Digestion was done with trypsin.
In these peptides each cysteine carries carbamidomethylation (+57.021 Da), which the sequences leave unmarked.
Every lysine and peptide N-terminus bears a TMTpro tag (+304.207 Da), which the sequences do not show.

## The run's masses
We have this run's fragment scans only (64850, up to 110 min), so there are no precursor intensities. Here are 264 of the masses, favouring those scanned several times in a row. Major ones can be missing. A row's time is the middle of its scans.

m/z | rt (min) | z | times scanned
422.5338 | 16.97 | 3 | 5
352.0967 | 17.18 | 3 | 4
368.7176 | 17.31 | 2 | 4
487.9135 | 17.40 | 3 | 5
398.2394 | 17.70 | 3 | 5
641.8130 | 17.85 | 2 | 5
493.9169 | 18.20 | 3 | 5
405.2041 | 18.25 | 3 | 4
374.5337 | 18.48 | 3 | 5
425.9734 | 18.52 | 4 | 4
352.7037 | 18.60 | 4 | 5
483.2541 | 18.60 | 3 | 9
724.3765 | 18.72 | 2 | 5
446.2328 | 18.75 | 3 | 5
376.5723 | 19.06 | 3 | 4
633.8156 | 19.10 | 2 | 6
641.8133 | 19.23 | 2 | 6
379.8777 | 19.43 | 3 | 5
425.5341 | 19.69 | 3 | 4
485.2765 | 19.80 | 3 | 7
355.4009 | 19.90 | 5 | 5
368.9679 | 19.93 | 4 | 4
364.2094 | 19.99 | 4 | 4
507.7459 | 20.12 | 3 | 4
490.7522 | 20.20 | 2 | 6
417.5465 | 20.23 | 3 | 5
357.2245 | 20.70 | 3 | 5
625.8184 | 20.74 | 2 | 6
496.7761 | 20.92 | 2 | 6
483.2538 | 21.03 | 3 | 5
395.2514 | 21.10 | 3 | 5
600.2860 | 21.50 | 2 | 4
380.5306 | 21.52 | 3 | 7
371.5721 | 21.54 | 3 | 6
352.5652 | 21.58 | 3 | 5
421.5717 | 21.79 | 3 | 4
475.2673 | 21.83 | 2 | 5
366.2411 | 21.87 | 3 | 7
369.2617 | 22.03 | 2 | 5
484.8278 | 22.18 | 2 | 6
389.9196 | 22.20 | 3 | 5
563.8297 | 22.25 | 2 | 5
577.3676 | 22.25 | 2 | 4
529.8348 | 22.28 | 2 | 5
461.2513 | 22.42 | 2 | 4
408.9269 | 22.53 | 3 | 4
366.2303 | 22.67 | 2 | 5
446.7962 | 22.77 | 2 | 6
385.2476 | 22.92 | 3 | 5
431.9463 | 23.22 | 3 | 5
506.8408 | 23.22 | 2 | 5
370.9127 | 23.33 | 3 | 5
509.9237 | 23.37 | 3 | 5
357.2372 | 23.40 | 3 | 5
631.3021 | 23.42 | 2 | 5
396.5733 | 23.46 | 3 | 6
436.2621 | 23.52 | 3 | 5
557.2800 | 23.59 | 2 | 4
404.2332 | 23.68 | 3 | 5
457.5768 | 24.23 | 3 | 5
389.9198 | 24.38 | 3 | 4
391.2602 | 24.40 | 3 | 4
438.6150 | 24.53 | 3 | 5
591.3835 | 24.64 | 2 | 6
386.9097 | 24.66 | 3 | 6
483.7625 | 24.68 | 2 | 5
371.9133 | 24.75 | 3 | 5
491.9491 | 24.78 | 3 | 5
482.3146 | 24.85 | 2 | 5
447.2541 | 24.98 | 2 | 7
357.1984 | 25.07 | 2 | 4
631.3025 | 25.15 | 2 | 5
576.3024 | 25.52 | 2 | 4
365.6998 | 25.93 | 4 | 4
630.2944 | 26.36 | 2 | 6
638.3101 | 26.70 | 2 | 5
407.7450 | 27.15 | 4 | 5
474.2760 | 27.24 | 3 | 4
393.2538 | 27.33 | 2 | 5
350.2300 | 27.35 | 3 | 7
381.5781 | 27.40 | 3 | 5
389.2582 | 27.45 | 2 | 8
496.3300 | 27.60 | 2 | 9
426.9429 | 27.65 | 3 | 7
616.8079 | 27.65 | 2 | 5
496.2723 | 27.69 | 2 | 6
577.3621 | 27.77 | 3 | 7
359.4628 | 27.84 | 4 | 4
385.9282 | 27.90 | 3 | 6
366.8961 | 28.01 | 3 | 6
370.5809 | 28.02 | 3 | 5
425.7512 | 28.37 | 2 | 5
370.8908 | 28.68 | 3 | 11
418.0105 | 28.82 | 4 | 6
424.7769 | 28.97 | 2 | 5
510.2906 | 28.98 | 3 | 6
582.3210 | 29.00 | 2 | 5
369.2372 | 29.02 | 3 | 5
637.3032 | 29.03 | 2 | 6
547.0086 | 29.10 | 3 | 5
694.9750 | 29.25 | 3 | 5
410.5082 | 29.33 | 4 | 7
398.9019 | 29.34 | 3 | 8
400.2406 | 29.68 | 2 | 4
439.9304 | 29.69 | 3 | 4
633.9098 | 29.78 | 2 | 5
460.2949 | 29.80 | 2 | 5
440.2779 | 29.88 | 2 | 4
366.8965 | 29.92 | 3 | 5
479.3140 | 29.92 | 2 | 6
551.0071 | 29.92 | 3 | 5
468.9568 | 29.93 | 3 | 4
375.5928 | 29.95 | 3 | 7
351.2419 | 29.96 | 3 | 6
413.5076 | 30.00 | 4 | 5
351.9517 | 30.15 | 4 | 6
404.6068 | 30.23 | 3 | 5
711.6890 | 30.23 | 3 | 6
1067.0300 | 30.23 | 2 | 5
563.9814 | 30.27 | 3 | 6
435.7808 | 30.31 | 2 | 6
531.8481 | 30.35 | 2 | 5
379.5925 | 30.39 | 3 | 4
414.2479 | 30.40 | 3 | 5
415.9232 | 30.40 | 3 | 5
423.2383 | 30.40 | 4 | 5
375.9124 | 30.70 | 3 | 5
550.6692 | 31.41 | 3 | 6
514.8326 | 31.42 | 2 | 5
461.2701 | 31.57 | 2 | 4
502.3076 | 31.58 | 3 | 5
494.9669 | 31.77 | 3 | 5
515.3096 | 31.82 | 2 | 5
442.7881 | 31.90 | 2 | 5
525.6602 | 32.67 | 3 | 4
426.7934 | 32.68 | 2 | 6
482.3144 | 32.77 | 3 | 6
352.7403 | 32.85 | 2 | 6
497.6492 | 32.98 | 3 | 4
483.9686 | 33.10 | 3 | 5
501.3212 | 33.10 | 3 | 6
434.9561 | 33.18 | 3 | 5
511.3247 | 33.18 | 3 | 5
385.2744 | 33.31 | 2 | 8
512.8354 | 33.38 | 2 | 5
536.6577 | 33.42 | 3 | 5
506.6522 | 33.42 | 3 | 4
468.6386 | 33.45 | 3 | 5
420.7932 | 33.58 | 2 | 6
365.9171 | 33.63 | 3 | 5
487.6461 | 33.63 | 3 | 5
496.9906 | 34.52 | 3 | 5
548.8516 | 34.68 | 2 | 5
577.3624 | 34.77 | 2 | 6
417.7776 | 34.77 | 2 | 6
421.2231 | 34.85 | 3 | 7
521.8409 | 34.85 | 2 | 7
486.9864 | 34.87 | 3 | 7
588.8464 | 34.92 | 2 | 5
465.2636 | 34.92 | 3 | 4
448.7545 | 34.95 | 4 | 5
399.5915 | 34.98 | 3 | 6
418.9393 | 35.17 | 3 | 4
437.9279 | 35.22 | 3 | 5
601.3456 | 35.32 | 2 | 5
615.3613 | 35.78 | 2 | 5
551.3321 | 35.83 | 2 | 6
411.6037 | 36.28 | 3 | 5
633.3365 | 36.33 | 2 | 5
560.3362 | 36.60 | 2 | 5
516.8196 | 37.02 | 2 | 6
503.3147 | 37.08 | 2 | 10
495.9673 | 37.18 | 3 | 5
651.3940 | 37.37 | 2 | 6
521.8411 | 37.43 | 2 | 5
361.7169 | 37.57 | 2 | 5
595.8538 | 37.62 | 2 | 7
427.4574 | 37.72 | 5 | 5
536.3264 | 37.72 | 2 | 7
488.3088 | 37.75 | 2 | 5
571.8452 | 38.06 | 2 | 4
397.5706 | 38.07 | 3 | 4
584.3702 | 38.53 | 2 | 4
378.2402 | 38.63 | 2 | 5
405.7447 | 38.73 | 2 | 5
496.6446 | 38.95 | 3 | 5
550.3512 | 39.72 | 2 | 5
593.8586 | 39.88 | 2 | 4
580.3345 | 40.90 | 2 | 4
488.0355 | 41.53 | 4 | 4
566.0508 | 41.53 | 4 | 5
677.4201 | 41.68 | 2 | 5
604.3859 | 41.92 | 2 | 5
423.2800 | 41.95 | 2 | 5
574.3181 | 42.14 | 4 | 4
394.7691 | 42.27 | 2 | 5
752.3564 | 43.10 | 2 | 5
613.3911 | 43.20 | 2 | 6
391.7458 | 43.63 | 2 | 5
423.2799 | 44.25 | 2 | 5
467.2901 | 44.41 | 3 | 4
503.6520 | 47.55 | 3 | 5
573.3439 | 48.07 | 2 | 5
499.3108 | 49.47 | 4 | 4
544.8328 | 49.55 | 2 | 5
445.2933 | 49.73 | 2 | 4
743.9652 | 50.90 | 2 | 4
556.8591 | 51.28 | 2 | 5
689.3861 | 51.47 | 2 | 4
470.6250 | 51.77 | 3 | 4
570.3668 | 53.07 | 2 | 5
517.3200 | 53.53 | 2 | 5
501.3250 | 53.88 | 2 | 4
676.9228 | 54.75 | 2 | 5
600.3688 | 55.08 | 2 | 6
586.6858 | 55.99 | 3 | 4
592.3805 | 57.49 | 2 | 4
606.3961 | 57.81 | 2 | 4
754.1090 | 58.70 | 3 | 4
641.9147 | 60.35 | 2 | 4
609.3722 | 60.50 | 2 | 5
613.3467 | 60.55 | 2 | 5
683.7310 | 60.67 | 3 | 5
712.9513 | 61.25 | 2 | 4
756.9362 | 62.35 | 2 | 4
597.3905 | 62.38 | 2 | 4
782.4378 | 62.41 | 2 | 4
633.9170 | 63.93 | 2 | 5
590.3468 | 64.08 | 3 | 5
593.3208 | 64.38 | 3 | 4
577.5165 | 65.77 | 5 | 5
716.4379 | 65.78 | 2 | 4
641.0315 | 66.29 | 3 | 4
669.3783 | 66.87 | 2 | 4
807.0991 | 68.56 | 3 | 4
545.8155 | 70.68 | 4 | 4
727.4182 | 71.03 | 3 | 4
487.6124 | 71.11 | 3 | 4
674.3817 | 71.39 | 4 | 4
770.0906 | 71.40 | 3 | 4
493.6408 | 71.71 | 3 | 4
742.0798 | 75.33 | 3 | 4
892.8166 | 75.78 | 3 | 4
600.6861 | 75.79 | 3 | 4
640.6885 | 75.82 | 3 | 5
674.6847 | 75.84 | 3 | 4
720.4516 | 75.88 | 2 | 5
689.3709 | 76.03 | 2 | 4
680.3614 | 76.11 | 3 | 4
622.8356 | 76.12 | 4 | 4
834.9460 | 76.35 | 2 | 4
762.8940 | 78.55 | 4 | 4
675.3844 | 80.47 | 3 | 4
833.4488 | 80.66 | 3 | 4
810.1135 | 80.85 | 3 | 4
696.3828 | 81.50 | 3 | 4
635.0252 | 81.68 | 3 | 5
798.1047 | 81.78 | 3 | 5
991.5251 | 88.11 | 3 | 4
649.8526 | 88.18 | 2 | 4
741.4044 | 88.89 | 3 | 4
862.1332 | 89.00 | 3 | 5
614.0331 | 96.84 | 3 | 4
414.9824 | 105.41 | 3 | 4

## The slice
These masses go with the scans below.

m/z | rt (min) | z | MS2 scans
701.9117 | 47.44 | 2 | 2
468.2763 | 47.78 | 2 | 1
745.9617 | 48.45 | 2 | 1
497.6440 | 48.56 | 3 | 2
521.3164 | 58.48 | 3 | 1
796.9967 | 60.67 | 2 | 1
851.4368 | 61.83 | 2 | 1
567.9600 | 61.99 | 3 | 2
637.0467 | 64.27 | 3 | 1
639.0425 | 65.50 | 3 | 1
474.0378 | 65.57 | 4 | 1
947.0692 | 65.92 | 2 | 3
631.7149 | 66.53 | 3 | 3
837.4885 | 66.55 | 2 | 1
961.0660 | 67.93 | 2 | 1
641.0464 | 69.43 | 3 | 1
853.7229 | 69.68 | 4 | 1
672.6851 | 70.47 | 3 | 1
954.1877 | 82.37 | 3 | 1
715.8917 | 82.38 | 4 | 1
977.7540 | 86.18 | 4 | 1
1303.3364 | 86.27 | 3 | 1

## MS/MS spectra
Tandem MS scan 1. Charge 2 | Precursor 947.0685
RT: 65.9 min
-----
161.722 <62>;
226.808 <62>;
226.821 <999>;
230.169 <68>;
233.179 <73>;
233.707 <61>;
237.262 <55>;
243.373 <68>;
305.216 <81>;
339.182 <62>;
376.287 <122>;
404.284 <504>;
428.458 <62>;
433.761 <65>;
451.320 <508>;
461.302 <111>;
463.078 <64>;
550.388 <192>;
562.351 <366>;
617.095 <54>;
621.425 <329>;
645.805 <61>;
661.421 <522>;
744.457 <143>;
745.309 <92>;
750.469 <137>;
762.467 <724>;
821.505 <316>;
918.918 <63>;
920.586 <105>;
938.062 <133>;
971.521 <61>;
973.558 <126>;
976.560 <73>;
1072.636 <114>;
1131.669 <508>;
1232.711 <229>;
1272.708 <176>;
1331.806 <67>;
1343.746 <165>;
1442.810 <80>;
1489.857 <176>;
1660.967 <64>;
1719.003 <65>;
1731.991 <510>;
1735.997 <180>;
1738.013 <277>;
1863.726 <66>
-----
Best match: VGTVTPNVAEAVK (confident, 99%)
Explained peaks: 305.22 whole tag | 376.29 a1 | 404.28 b1 | 451.32 y1 | 461.30 b2 | 550.39 y2 | 562.35 b3 | 621.43 y3 | 661.42 b4 | 744.46 b5-H2O | 750.47 y4 | 762.47 b5 | 821.51 y5 | 938.06 parent-H2O++ | 973.56 b7 | 1072.64 b8 | 1131.67 y8 | 1232.71 y9 | 1272.71 b10 | 1343.75 b11 | 1442.81 b12 | 1489.86 y12

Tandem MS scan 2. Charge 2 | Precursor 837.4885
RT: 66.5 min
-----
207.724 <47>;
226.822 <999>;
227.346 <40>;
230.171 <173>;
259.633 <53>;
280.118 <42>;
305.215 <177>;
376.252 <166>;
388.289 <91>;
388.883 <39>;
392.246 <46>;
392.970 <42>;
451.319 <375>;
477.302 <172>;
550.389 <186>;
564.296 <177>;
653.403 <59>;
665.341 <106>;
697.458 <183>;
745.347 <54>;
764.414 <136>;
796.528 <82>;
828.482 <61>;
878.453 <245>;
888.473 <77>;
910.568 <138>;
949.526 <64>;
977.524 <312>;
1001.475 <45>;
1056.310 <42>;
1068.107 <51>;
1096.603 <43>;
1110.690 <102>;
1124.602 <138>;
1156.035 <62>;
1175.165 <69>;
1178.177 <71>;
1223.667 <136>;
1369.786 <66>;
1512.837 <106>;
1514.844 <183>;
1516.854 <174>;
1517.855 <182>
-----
Best match: SGDTVNVFVK (confident, 99%)
Explained peaks: 305.22 whole tag | 392.25 b1 | 451.32 y1 | 550.39 y2 | 564.30 b3 | 665.34 b4 | 697.46 y3 | 764.41 b5 | 796.53 y4 | 828.48 parent-H2O++ | 878.45 b6 | 910.57 y5 | 949.53 a7 | 977.52 b7 | 1096.60 a8 | 1110.69 y7 | 1124.60 b8 | 1223.67 b9

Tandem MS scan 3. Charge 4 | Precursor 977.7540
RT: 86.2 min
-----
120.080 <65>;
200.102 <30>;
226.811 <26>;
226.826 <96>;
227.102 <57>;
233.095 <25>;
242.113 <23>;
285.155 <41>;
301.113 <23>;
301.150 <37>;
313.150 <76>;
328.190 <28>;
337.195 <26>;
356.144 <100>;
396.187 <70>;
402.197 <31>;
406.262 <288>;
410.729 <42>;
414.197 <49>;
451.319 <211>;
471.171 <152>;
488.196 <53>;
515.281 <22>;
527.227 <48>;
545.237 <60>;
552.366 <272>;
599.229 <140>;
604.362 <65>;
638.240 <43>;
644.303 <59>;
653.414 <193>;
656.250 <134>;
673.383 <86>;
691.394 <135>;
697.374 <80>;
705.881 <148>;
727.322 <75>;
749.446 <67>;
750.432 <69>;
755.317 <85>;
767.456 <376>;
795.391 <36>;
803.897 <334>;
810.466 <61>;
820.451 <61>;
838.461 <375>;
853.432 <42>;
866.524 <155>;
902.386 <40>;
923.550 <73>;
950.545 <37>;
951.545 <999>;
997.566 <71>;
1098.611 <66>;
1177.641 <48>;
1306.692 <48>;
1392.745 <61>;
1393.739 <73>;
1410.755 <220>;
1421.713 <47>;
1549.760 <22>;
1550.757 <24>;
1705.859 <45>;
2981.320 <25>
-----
Best match: TPTSFLPEEDQGVFMTTAQLPSGATMVNTTK (confident, 99%)
Explained peaks: 120.08 immonium F | 200.10 int AQ | 227.10 int PE | 233.10 int MT | 242.11 int PSG | 285.16 int QGV | 301.11 int DQG | 301.15 int TAQ | 313.15 int PSGA | 356.14 int PEE | 402.20 int TTAQ | 406.26 b1 | 414.20 int PSGAT | 451.32 y1 | 471.17 int PEED | 545.24 int PSGATM | 552.37 y2 | 599.23 int PEEDQ | 604.36 b3 | 653.41 y3 | 656.25 int PEEDQG | 673.38 b4-H2O | 691.39 b4 | 697.37 y11-NH3++ | 705.88 y11++ | 749.45 y4-H2O | 750.43 y4-NH3 | 767.46 y4 | 810.47 a5 | 820.45 b5-H2O | 838.46 b5 | 866.52 y5 | 923.55 a6 | 951.55 b6 | 997.57 y6 | 1098.61 y7 | 1177.64 b8 | 1306.69 b9 | 1392.75 y11-H2O | 1393.74 y11-NH3 | 1410.76 y11 | 1421.71 b10 | 1549.76 b11 | 1550.76 b11 isotope | 1705.86 b13

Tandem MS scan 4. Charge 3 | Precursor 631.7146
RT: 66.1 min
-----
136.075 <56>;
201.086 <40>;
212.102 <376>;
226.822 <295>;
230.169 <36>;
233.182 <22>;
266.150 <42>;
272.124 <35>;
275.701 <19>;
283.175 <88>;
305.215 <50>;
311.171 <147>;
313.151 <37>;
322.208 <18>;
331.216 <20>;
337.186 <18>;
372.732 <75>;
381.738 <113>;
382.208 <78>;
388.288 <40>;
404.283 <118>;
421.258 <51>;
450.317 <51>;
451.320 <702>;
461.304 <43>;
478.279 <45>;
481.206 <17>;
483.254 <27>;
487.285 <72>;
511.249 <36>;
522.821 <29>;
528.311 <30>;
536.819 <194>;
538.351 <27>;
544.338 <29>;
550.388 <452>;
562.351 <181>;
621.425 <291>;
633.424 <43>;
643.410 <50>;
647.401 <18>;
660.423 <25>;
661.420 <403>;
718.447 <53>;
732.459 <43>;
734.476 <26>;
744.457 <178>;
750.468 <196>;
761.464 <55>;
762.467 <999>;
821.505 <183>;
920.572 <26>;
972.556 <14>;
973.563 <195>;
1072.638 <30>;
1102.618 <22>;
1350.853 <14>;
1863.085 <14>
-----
The same neutral mass as scan 1, at another charge and at about the same time. Shared peaks include scan 1's b5, b7, b8, y1, y2, y3, y4 and y5.
Best match: VGTVTPNVAEAVK (confident, 99%)
Explained peaks: 201.09 int AE | 212.10 int PN | 272.12 int AEA | 275.70 y2++ | 305.22 whole tag | 311.17 int PNV | 313.15 int TPN | 382.21 int PNVA | 404.28 b1 | 451.32 y1 | 461.30 b2 | 478.28 y11+++ | 511.25 int PNVAE | 544.34 b3-H2O | 550.39 y2 | 562.35 b3 | 621.43 y3 | 633.42 a4 | 643.41 b4-H2O | 661.42 b4 | 732.46 y4-H2O | 734.48 a5 | 744.46 b5-H2O | 750.47 y4 | 762.47 b5 | 821.51 y5 | 920.57 y6 | 973.56 b7 | 1072.64 b8

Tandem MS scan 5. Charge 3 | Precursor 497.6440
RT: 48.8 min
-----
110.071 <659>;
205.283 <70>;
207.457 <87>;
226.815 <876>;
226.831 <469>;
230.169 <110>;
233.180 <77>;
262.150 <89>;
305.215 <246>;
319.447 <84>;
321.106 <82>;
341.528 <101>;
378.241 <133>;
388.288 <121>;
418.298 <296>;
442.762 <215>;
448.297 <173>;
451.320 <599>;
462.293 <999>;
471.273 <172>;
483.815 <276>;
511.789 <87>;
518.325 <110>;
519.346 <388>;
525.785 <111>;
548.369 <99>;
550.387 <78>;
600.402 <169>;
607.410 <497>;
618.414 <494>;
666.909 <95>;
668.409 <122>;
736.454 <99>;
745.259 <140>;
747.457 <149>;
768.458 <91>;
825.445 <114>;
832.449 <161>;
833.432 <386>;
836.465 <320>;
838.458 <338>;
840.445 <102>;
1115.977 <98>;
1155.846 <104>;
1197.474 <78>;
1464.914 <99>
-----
Best match: LTVHEGVK (confident, 99%)
Explained peaks: 110.07 immonium H | 305.22 whole tag | 378.24 b4++ | 418.30 b1 | 442.76 b5++ | 451.32 y1 | 471.27 b6++ | 519.35 b2 | 550.39 y2 | 600.40 b3-H2O | 607.41 y3 | 618.41 b3 | 736.45 y4

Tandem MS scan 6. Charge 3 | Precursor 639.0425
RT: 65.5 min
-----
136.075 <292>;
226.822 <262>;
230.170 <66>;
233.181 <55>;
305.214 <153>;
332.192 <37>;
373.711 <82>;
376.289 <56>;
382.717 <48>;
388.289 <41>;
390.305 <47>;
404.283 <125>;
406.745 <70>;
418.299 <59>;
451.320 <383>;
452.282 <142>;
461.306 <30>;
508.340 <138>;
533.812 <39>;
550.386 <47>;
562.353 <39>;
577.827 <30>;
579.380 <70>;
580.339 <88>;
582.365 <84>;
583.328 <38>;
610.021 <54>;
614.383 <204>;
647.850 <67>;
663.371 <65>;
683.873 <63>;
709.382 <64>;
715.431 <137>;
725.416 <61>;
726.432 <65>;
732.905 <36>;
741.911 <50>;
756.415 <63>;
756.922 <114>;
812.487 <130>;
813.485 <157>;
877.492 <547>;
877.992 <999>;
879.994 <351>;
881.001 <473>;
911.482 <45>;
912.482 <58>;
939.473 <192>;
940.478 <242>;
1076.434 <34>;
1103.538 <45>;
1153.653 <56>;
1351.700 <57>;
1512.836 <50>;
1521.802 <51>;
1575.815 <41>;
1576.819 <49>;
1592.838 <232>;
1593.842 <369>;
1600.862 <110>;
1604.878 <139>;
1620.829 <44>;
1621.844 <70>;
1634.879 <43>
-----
Best match: VGTVTPNVAEAVK + a sodium ion in place of a proton (+21.982 Da) (site open) (possible, 40%); or none of these (possible, 60%)
Explained peaks: 305.21 whole tag | 376.29 a1 | 404.28 b1 | 451.32 y1 | 461.31 b2 | 550.39 y2 | 562.35 b3 | 756.42 y12++ | 756.92 y12++ isotope | 1153.65 y8

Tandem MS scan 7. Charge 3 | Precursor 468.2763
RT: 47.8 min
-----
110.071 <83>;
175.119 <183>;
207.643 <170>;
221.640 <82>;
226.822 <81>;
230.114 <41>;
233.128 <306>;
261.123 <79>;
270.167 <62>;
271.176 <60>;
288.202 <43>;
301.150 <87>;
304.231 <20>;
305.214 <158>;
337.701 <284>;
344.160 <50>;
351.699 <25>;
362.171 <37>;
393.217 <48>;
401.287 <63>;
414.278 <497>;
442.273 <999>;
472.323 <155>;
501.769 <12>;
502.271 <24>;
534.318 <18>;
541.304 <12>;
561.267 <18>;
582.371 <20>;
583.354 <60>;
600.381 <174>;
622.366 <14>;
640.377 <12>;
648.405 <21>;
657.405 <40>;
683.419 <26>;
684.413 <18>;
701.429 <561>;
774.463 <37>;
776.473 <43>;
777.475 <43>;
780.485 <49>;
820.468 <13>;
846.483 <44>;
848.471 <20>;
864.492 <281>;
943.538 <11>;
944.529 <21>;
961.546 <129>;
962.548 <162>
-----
Best match: HPYTQALLR (possible, 50%); or HPYTQALIR (possible, 50%)
Mass alone cannot separate the I and L versions.
Explained peaks under the best match: 110.07 immonium H | 175.12 y1 | 221.64 b1++ | 230.11 int TQ | 233.13 int PY-CO | 261.12 int PY | 270.17 b2++ | 271.18 y2-NH3 | 288.20 y2 | 301.15 int TQA | 305.21 whole tag | 344.16 int PYT-H2O | 351.70 b3++ | 362.17 int PYT | 393.22 b4-H2O++ | 401.29 y3 | 414.28 a1 | 442.27 b1 | 472.32 y4 | 501.77 b6++ | 561.27 int PYTQA | 583.35 y5-NH3 | 600.38 y5 | 683.42 y6-H2O | 701.43 y6 | 846.48 y7-H2O | 864.49 y7 | 943.54 y8-H2O | 961.55 y8

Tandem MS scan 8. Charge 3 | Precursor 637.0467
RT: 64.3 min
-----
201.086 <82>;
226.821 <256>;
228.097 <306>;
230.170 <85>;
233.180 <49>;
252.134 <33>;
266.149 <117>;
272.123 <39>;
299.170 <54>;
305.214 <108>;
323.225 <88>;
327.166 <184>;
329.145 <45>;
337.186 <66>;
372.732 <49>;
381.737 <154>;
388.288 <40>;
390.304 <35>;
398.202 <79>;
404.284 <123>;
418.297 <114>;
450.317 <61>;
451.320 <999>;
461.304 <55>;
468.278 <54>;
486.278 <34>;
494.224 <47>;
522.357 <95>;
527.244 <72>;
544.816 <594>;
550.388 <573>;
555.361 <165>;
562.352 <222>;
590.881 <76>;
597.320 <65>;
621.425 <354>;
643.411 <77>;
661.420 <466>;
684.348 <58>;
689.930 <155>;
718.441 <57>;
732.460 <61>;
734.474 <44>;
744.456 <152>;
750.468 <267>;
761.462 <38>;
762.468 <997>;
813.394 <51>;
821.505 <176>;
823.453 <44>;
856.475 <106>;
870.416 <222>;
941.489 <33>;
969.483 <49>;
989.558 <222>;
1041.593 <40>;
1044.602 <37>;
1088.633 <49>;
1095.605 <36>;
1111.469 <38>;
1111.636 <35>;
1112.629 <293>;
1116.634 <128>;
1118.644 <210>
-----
Relative to scan 1, the neutral mass is about 16.00 Da heavier. Recurring here: that scan's b3, b4, b5, y1, y2, y3, y4 and y5. Shifted by that mass: that scan's b7 to 989.56, b8 to 1088.63.
Best match: VGTVTP(ox)NVAEAVK (likely, 75%); or none of these (unlikely, 25%)
Explained peaks: 201.09 int AE | 228.10 int P(ox)N | 272.12 int AEA | 305.21 whole tag | 327.17 int P(ox)NV | 329.15 int TP(ox)N | 398.20 int P(ox)NVA | 404.28 b1 | 451.32 y1 | 461.30 b2 | 527.24 int P(ox)NVAE | 550.39 y2 | 562.35 b3 | 621.43 y3 | 643.41 b4-H2O | 661.42 b4 | 732.46 y4-H2O | 734.47 a5 | 744.46 b5-H2O | 750.47 y4 | 762.47 b5 | 821.51 y5 | 989.56 b7 | 1088.63 b8

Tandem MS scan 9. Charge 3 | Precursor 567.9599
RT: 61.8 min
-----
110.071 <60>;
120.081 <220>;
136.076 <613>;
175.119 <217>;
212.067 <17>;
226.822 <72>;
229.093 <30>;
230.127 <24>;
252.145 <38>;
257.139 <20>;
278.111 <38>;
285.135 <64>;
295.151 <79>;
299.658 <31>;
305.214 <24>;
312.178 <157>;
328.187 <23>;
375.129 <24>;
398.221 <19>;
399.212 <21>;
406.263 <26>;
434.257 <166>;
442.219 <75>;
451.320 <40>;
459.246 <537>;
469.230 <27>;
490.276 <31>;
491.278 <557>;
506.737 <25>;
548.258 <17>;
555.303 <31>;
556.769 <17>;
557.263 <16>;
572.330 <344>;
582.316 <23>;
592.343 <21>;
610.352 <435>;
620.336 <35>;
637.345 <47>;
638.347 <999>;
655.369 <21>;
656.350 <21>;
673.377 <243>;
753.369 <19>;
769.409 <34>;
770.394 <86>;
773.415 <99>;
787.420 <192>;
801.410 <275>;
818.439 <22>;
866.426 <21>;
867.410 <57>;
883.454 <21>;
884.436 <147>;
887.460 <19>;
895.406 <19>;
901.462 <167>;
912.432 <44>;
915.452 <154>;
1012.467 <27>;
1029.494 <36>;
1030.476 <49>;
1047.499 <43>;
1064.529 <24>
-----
Best match: EGFYNNTIFHR (confident, 99%)
Explained peaks: 110.07 immonium H | 120.08 immonium F | 136.08 immonium Y | 175.12 y1 | 229.09 int NN | 230.13 y3++ | 257.14 int FH-CO | 278.11 int YN | 285.14 int FH | 295.15 y2-NH3 | 305.21 whole tag | 312.18 y2 | 328.19 y5-H2O++ | 398.22 int IFH | 406.26 a1 | 434.26 b1 | 442.22 y3-NH3 | 459.25 y3 | 491.28 b2 | 555.30 y4-NH3 | 572.33 y4 | 610.35 a3 | 620.34 b3-H2O | 638.35 b3 | 655.37 y5-H2O | 656.35 y5-NH3 | 673.38 y5 | 769.41 y6-H2O | 770.39 y6-NH3 | 773.42 a4 | 787.42 y6 | 801.41 b4 | 883.45 y7-H2O | 884.44 y7-NH3 | 887.46 a5 | 901.46 y7 | 915.45 b5 | 1012.47 b6-NH3 | 1029.49 b6 | 1047.50 y8-NH3 | 1064.53 y8

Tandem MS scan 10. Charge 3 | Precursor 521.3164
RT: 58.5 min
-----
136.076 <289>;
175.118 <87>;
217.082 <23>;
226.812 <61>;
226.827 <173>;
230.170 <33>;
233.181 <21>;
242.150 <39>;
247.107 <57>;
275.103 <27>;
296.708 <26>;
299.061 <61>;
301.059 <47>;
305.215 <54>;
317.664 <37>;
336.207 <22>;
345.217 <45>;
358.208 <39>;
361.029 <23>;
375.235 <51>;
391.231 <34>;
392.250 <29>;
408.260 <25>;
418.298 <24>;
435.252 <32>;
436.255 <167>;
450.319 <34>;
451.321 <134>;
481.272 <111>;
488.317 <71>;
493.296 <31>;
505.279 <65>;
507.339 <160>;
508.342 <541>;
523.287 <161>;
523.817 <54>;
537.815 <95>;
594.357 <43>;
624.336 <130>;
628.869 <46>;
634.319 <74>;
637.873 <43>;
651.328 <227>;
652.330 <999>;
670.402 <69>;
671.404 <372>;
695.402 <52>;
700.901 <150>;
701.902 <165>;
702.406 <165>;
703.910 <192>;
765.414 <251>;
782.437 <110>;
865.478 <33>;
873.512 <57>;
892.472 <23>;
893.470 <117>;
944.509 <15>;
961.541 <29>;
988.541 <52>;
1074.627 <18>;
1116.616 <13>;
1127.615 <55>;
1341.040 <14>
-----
Best match: IRDSANIISIR (confident, 99%)
Explained peaks: 175.12 y1 | 305.22 whole tag | 345.22 b3++ | 358.21 y3-NH3 | 375.24 y3 | 418.30 b1 | 481.27 b6++ | 488.32 y4 | 537.82 b7++ | 594.36 b8++ | 628.87 b9-H2O++ | 637.87 b9++ | 873.51 y8 | 944.51 b6-NH3 | 961.54 b6 | 988.54 y9 | 1074.63 b7 | 1127.62 y10-NH3
Probably mixed in: MSELQYGK/3 at m/z 521.96, with 451.32 y1 | 508.34 y2 | 523.29 b2 | 652.33 b3 | 671.40 y3 | 765.41 b4 | 893.47 b5

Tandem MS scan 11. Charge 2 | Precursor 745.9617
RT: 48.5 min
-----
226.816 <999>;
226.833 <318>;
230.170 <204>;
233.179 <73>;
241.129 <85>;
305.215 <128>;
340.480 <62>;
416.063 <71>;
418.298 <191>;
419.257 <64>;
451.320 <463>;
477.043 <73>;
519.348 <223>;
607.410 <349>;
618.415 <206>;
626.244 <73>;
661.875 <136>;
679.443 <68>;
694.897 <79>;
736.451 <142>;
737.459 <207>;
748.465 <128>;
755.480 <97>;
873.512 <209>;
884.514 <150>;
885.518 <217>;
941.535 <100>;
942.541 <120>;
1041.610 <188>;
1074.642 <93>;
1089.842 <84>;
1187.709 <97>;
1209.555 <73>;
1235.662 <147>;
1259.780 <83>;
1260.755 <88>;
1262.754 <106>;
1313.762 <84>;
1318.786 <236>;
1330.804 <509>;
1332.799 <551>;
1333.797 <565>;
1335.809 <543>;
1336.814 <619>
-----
Same neutral mass as scan 5, at another charge and at about the same time. Shared peaks include scan 5's b1, b2, b3, y1, y3 and y4.
Best match: LTVHEGVK (confident, 99%)
Explained peaks: 305.22 whole tag | 418.30 b1 | 451.32 y1 | 519.35 b2 | 607.41 y3 | 618.42 b3 | 736.45 y4 | 755.48 b4 | 873.51 y5 | 884.51 b5 | 941.54 b6

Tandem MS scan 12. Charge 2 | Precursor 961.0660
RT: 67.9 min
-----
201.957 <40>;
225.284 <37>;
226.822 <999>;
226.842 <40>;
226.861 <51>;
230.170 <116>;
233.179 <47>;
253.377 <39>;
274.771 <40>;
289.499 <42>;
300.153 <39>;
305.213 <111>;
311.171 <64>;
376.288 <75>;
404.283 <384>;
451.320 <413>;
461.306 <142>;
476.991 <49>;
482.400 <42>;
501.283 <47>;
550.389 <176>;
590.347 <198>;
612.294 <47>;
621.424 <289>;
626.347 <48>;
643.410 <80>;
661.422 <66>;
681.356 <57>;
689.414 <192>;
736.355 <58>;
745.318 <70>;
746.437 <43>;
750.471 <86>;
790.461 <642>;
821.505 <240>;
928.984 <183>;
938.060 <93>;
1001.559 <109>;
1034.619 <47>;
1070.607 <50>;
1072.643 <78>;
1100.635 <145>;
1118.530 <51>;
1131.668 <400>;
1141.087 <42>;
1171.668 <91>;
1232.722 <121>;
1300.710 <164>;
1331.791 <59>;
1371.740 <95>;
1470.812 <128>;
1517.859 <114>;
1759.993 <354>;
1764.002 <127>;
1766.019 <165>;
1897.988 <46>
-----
Compared with scan 1, this peptide measures about 28.00 Da heavier. Recurring here: scan 1's b2, y1, y2, y3, y4, y5, y8 and y9. Moved by the same mass: that scan's b3 to 590.35, b4 to 689.41, b5 to 790.46, b7 to 1001.56, b8 to 1100.64.
Best match: VGT(fo)VTPNVAEAVK (probable, 90%)
Explained peaks: 300.15 int VAE | 305.21 whole tag | 311.17 int PNV | 376.29 a1 | 404.28 b1 | 451.32 y1 | 461.31 b2 | 550.39 y2 | 590.35 b3 | 621.42 y3 | 661.42 a4 | 689.41 b4 | 750.47 y4 | 790.46 b5 | 821.51 y5 | 1001.56 b7 | 1034.62 y7 | 1100.64 b8 | 1131.67 y8 | 1171.67 b9 | 1232.72 y9 | 1300.71 b10 | 1331.79 y10 | 1371.74 b11 | 1470.81 b12 | 1517.86 y12

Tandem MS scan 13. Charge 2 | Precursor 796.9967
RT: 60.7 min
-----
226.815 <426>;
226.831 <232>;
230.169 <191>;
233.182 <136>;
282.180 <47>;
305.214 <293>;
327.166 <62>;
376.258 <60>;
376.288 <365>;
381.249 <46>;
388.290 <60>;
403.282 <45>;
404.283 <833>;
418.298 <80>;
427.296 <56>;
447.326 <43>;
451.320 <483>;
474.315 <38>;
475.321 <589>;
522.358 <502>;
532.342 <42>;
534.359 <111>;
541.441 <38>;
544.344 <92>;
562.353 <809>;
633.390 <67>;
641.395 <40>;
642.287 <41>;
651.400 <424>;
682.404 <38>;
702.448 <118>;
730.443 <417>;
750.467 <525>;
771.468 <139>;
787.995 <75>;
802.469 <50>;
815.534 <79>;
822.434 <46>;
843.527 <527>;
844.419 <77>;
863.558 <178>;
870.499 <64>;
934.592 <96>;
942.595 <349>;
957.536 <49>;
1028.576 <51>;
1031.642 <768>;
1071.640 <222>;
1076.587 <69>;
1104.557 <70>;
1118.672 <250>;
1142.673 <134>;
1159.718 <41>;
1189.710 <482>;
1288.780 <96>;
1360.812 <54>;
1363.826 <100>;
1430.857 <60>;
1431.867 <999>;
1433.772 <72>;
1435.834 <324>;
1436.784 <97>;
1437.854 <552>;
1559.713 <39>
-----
Best match: VASPAIVEAK (probable, 90%); or VLPQTEVAK (unlikely, 5%)
More than one peptide fits the precursor and some of the fragments.
Explained peaks under the best match: 282.18 int PAI | 305.21 whole tag | 327.17 int ASPA | 376.29 a1 | 381.25 int PAIV | 404.28 b1 | 447.33 a2 | 451.32 y1 | 475.32 b2 | 522.36 y2 | 534.36 a3 | 544.34 b3-H2O | 562.35 b3 | 633.39 y3-H2O | 641.40 b4-H2O | 651.40 y3 | 702.45 a5 | 730.44 b5 | 750.47 y4 | 788.00 parent-H2O++ | 815.53 a6 | 843.53 b6 | 863.56 y5 | 934.59 y6 | 942.60 b7 | 1031.64 y7 | 1071.64 b8 | 1118.67 y8 | 1142.67 b9 | 1189.71 y9

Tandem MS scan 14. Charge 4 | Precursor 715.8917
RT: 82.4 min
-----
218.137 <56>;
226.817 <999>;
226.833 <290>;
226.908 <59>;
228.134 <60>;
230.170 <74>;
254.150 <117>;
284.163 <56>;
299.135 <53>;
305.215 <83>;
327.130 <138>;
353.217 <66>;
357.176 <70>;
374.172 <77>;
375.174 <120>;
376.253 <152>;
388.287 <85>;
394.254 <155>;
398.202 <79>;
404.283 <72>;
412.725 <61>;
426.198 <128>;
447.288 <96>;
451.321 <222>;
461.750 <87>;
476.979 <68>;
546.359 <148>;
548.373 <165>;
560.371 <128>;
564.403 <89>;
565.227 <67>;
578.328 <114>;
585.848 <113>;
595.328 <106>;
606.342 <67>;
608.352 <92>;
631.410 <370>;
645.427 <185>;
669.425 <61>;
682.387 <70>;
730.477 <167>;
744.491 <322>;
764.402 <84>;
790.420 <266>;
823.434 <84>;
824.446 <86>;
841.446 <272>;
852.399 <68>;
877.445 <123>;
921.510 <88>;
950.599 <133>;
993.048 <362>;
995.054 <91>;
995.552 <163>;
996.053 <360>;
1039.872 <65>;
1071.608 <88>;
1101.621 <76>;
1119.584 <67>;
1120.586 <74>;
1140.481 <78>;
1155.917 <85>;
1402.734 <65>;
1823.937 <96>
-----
Best match: AIAAVGAENIATNQIELSPYLQNR (probable, 90%)
Explained peaks: 305.22 whole tag | 376.25 b1 | 560.37 b3 | 631.41 b4 | 730.48 b5 | 790.42 y6 | 877.45 y7 | 1101.62 b9 | 1119.58 y9 | 1120.59 y9 isotope

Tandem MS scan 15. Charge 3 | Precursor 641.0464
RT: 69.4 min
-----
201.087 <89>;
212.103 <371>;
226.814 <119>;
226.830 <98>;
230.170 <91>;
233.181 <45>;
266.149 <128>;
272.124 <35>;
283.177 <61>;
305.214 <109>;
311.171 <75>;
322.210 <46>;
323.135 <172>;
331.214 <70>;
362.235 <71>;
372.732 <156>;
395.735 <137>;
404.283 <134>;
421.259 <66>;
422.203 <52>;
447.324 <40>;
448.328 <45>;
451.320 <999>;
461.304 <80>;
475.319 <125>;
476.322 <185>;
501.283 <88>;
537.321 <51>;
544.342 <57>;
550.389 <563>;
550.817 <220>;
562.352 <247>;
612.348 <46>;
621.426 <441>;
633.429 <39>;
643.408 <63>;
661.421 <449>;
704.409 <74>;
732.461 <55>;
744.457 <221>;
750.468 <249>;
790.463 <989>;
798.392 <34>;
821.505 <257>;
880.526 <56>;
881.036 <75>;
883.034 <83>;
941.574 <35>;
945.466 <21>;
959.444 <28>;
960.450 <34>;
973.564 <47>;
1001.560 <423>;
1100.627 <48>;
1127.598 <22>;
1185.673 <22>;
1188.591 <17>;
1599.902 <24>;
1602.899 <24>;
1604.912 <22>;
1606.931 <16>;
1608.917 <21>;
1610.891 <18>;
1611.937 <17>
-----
Same neutral mass as scan 12, in a different charge state. A modification may sit on another residue here, which would move the fragments between the two sites. Shared peaks include that scan's b5, b7, b8, y1, y2, y3, y4 and y5.
Best match: VGTVT(fo)PNVAEAVK (probable, 90%)
Explained peaks: 201.09 int AE | 212.10 int PN | 272.12 int AEA | 305.21 whole tag | 311.17 int PNV | 404.28 b1 | 451.32 y1 | 461.30 b2 | 544.34 b3-H2O | 550.39 y2 | 562.35 b3 | 621.43 y3 | 633.43 a4 | 643.41 b4-H2O | 661.42 b4 | 732.46 y4-H2O | 750.47 y4 | 790.46 b5 | 821.51 y5 | 973.56 a7 | 1001.56 b7 | 1100.63 b8

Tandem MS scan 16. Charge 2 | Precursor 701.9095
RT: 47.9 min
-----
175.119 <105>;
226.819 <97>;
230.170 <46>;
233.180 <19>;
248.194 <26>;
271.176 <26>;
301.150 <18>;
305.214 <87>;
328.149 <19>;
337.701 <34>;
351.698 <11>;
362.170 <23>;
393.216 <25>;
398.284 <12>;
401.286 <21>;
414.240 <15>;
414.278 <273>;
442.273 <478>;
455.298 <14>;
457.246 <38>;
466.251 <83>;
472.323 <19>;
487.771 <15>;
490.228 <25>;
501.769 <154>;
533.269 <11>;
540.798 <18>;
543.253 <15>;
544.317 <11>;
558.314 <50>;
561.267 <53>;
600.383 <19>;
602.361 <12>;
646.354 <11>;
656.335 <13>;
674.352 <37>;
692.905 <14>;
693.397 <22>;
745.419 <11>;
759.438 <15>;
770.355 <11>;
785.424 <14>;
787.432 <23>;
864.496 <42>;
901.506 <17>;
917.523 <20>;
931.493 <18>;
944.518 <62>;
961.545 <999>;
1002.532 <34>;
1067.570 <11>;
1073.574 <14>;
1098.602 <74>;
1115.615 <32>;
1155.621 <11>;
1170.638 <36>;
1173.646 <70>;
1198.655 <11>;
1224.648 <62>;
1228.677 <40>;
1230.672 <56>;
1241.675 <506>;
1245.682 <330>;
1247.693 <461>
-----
Best match: HPYTQALLR (possible, 50%); or HPYTQALIR (possible, 50%)
Mass alone cannot separate the I and L versions.
Explained peaks under the best match: 175.12 y1 | 271.18 y2-NH3 | 301.15 int TQA | 305.21 whole tag | 362.17 int PYT | 393.22 b4-H2O++ | 401.29 y3 | 414.28 a1 | 442.27 b1 | 455.30 y4-NH3 | 457.25 b5-H2O++ | 466.25 b5++ | 472.32 y4 | 490.23 int PYTQ | 501.77 b6++ | 558.31 b7++ | 561.27 int PYTQA | 600.38 y5 | 674.35 int PYTQAL | 692.91 parent-H2O++ | 693.40 parent-NH3++ | 785.42 b4-H2O | 864.50 y7 | 931.49 b5 | 944.52 y8-NH3 | 961.55 y8 | 1002.53 b6 | 1115.62 b7

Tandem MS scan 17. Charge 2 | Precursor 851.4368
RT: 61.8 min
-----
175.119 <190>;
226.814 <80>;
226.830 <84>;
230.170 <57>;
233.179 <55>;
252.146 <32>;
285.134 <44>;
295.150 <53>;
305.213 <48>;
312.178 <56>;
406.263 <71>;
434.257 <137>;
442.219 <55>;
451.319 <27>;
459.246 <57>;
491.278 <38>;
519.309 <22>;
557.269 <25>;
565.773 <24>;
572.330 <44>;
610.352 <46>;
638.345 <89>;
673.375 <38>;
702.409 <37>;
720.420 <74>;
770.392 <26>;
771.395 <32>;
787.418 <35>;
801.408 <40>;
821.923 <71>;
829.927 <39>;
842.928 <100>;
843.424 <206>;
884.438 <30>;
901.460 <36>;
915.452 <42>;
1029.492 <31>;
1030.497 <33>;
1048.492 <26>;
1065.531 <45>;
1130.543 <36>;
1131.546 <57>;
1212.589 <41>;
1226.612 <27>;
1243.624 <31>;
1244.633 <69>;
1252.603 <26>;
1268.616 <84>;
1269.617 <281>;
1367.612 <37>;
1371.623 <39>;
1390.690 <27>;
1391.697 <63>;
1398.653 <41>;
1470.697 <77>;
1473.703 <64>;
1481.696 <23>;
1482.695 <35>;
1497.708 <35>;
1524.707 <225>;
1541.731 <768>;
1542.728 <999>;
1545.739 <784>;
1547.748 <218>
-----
Same neutral mass as scan 9, in a different charge state and at about the same time. Recurring here: that scan's b6, y1, y2, y3, y4, y5, y6 and y7.
Best match: EGFYNNTIFHR (confident, 99%)
Explained peaks: 175.12 y1 | 295.15 y2-NH3 | 305.21 whole tag | 312.18 y2 | 406.26 a1 | 434.26 b1 | 442.22 y3-NH3 | 459.25 y3 | 491.28 b2 | 572.33 y4 | 610.35 a3 | 638.35 b3 | 673.38 y5 | 770.39 y6-NH3 | 787.42 y6 | 801.41 b4 | 842.93 parent-NH3++ | 884.44 y7-NH3 | 901.46 y7 | 915.45 b5 | 1029.49 b6 | 1030.50 b6 isotope | 1130.54 b7 | 1226.61 b8-NH3 | 1243.62 b8 | 1268.62 y10 | 1390.69 b9

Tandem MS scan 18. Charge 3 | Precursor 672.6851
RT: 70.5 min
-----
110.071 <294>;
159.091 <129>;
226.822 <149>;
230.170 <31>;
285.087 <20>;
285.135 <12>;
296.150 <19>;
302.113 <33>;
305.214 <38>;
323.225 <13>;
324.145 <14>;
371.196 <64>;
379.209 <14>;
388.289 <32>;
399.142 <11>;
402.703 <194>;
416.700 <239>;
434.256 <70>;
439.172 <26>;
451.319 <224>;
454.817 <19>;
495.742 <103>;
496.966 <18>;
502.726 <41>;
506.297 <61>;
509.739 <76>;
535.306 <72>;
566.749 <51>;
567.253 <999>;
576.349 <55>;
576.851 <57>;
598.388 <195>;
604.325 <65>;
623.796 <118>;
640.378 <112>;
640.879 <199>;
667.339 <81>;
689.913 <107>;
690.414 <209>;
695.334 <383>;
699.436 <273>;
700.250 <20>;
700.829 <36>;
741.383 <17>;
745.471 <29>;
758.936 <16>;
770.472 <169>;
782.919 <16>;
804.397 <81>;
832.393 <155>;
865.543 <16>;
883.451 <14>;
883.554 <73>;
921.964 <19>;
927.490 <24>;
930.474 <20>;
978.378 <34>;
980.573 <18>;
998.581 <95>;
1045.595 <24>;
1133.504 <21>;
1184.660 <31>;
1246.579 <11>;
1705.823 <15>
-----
Best match: ETCHWDLATFK (confident, 99%)
Explained peaks: 110.07 immonium H | 159.09 immonium W | 296.15 int HW-CO | 302.11 int WD | 305.21 whole tag | 324.15 int HW | 399.14 int TCH | 416.70 b4++ | 434.26 b1 | 439.17 int HWD | 451.32 y1 | 509.74 b5++ | 535.31 b2 | 567.25 b6++ | 598.39 y2 | 623.80 b7++ | 667.34 a3 | 695.33 b3 | 699.44 y3 | 700.83 b9-H2O++ | 741.38 y9++ | 770.47 y4 | 804.40 a4 | 832.39 b4 | 865.54 y5-H2O | 883.55 y5 | 980.57 y6-H2O | 998.58 y6 | 1133.50 b6 | 1184.66 y7 | 1246.58 b7

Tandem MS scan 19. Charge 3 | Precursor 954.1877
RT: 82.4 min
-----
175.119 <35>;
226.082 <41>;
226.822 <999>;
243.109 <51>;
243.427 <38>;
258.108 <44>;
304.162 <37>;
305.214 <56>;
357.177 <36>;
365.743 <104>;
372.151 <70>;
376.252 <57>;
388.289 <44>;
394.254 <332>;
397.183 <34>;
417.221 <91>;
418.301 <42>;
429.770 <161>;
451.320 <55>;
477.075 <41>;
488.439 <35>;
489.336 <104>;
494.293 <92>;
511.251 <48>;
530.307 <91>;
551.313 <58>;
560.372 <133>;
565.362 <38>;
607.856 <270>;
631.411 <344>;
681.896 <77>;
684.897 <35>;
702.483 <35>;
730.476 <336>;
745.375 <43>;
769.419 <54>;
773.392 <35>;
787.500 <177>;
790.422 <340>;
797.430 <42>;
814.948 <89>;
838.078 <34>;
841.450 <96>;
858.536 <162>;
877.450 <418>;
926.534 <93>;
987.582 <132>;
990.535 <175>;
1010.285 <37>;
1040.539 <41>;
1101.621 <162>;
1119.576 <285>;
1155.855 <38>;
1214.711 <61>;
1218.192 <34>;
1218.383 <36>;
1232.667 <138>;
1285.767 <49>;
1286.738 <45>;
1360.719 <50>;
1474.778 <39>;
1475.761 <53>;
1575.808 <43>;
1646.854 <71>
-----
The same neutral mass as scan 14, at another charge and at about the same time. Shared peaks include scan 14's b1, b3, b4, b5, b9, y6, y7 and y9.
Best match: AIAAVGAENIATNQIELSPYLQNR (confident, 99%)
Explained peaks: 175.12 y1 | 243.11 int NQ | 258.11 int GAE | 305.21 whole tag | 357.18 int ENI | 372.15 int GAEN | 376.25 b1 | 417.22 y3 | 489.34 b2 | 530.31 y4 | 560.37 b3 | 631.41 b4 | 702.48 a5 | 730.48 b5 | 773.39 y6-NH3 | 787.50 b6 | 790.42 y6 | 858.54 b7 | 877.45 y7 | 987.58 b8 | 990.54 y8 | 1101.62 b9 | 1119.58 y9 | 1214.71 b10 | 1232.67 y10 | 1360.72 y11 | 1474.78 y12 | 1575.81 y13 | 1646.85 y14

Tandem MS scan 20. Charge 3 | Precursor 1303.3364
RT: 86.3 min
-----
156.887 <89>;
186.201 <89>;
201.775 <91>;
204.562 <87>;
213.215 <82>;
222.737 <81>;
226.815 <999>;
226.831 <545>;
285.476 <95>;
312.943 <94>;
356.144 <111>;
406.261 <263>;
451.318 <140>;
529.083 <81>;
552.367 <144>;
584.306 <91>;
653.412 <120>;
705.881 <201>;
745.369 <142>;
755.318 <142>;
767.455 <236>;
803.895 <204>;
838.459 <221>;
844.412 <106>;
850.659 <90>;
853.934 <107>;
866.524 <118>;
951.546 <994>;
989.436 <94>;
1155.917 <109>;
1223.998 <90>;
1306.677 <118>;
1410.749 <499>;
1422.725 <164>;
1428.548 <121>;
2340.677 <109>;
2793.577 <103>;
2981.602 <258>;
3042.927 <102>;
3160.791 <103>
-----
Same neutral mass as scan 3, at another charge and at about the same time. The peaks in common include scan 3's b9, y1, y2, y3, y4, y5, y11 and y11++.
Best match: TPTSFLPEEDQGVFMTTAQLPSGATMVNTTK (probable, 90%)
Explained peaks: 356.14 int PEE | 406.26 b1 | 451.32 y1 | 552.37 y2 | 653.41 y3 | 705.88 y11++ | 767.46 y4 | 838.46 b5 | 866.52 y5 | 951.55 b6 | 1306.68 b9 | 1410.75 y11

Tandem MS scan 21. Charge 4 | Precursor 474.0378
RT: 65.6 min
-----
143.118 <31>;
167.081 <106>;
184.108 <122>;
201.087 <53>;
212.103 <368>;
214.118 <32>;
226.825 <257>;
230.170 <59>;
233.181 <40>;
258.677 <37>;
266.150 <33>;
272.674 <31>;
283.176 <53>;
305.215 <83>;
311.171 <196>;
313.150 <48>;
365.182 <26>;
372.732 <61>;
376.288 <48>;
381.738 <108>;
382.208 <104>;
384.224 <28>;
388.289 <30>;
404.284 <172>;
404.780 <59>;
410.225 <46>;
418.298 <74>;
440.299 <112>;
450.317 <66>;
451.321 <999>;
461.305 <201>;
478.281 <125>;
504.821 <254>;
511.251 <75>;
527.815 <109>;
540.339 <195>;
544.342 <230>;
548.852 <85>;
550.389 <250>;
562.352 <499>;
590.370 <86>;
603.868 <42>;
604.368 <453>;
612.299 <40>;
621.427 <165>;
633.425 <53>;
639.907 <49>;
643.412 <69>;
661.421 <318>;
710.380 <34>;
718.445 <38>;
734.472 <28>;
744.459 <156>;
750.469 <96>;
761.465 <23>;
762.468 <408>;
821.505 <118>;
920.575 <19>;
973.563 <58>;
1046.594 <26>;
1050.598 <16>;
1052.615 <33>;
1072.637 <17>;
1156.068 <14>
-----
Same neutral mass as scan 4, in a different charge state. Shared peaks include scan 4's b7, b8, y1, y2, y3, y4, y5 and y6.
Best match: VGTVTPNVAEAVK (confident, 99%)
Explained peaks: 184.11 int PN-CO | 201.09 int AE | 212.10 int PN | 214.12 int NV | 305.22 whole tag | 311.17 int PNV | 313.15 int TPN | 376.29 a1 | 382.21 int PNVA | 404.28 b1 | 451.32 y1 | 461.31 b2 | 511.25 int PNVAE | 544.34 b3-H2O | 550.39 y2 | 562.35 b3 | 621.43 y3 | 633.43 a4 | 643.41 b4-H2O | 661.42 b4 | 734.47 a5 | 744.46 b5-H2O | 750.47 y4 | 762.47 b5 | 821.51 y5 | 920.58 y6 | 973.56 b7 | 1072.64 b8

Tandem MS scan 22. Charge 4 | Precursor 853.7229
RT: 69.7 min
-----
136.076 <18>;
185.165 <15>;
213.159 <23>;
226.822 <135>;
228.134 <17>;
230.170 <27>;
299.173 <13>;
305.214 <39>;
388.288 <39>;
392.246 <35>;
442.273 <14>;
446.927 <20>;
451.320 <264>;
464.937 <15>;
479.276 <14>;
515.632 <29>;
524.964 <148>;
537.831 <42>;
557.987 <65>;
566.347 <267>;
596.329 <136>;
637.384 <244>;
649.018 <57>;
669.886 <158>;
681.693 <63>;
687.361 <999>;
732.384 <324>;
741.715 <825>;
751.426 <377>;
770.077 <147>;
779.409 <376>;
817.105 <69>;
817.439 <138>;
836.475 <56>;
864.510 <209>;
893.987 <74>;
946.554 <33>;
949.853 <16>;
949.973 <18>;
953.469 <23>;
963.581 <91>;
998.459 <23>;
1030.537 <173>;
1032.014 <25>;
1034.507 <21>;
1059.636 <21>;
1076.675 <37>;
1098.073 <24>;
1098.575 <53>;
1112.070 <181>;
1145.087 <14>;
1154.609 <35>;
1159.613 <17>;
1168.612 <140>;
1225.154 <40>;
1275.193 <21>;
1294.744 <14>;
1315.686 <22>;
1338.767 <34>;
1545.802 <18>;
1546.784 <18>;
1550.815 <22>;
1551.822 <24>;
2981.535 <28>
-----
Best match: HKAEYTPHVDTGDYIIVLNADK (confident, 99%)
Explained peaks: 136.08 immonium Y | 185.17 int IV-CO | 213.16 int IV | 228.13 int LN | 299.17 int LNA | 305.21 whole tag | 442.27 b1 | 446.93 b6+++ | 451.32 y1 | 479.28 b7+++ | 524.96 b8+++ | 537.83 b4++ | 557.99 b9+++ | 566.35 y2 | 596.33 b10+++ | 637.38 y3 | 649.02 b12+++ | 669.89 b6++ | 687.36 b13+++ | 741.72 b14+++ | 751.43 y4 | 779.41 b15+++ | 817.11 b16+++ | 817.44 b16+++ isotope | 836.48 b9++ | 864.51 y5 | 893.99 b10++ | 946.55 y6-NH3 | 963.58 y6 | 1030.54 b13++ | 1059.64 y7-NH3 | 1112.07 b14++ | 1159.61 b15-H2O++ | 1168.61 b15++ | 1225.15 b16++ | 1338.77 b6

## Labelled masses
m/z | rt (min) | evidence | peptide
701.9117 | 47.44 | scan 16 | HPYTQALLR (I or L uncertain)
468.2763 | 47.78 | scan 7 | HPYTQALLR (I or L uncertain)
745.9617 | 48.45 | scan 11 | LTVHEGVK
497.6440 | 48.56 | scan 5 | LTVHEGVK
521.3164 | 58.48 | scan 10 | IRDSANIISIR
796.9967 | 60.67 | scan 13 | VASPAIVEAK
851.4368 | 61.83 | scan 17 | EGFYNNTIFHR
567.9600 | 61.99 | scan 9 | EGFYNNTIFHR
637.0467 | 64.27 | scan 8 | VGTVTP(ox)NVAEAVK (uncertain)
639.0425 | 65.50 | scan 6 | VGTVTPNVAEAVK, carrying a sodium ion in place of a proton (+21.982 Da) at an undetermined site (only a guess)
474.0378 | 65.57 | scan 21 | VGTVTPNVAEAVK
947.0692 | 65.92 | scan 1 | VGTVTPNVAEAVK
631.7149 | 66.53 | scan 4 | VGTVTPNVAEAVK
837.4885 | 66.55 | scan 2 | SGDTVNVFVK
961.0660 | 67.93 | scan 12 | VGT(fo)VTPNVAEAVK
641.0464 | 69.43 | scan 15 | VGTVT(fo)PNVAEAVK
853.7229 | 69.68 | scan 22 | HKAEYTPHVDTGDYIIVLNADK
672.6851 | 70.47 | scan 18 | ETCHWDLATFK
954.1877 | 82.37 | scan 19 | AIAAVGAENIATNQIELSPYLQNR
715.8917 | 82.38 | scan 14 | AIAAVGAENIATNQIELSPYLQNR
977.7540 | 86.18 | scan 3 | TPTSFLPEEDQGVFMTTAQLPSGATMVNTTK
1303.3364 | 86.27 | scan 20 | TPTSFLPEEDQGVFMTTAQLPSGATMVNTTK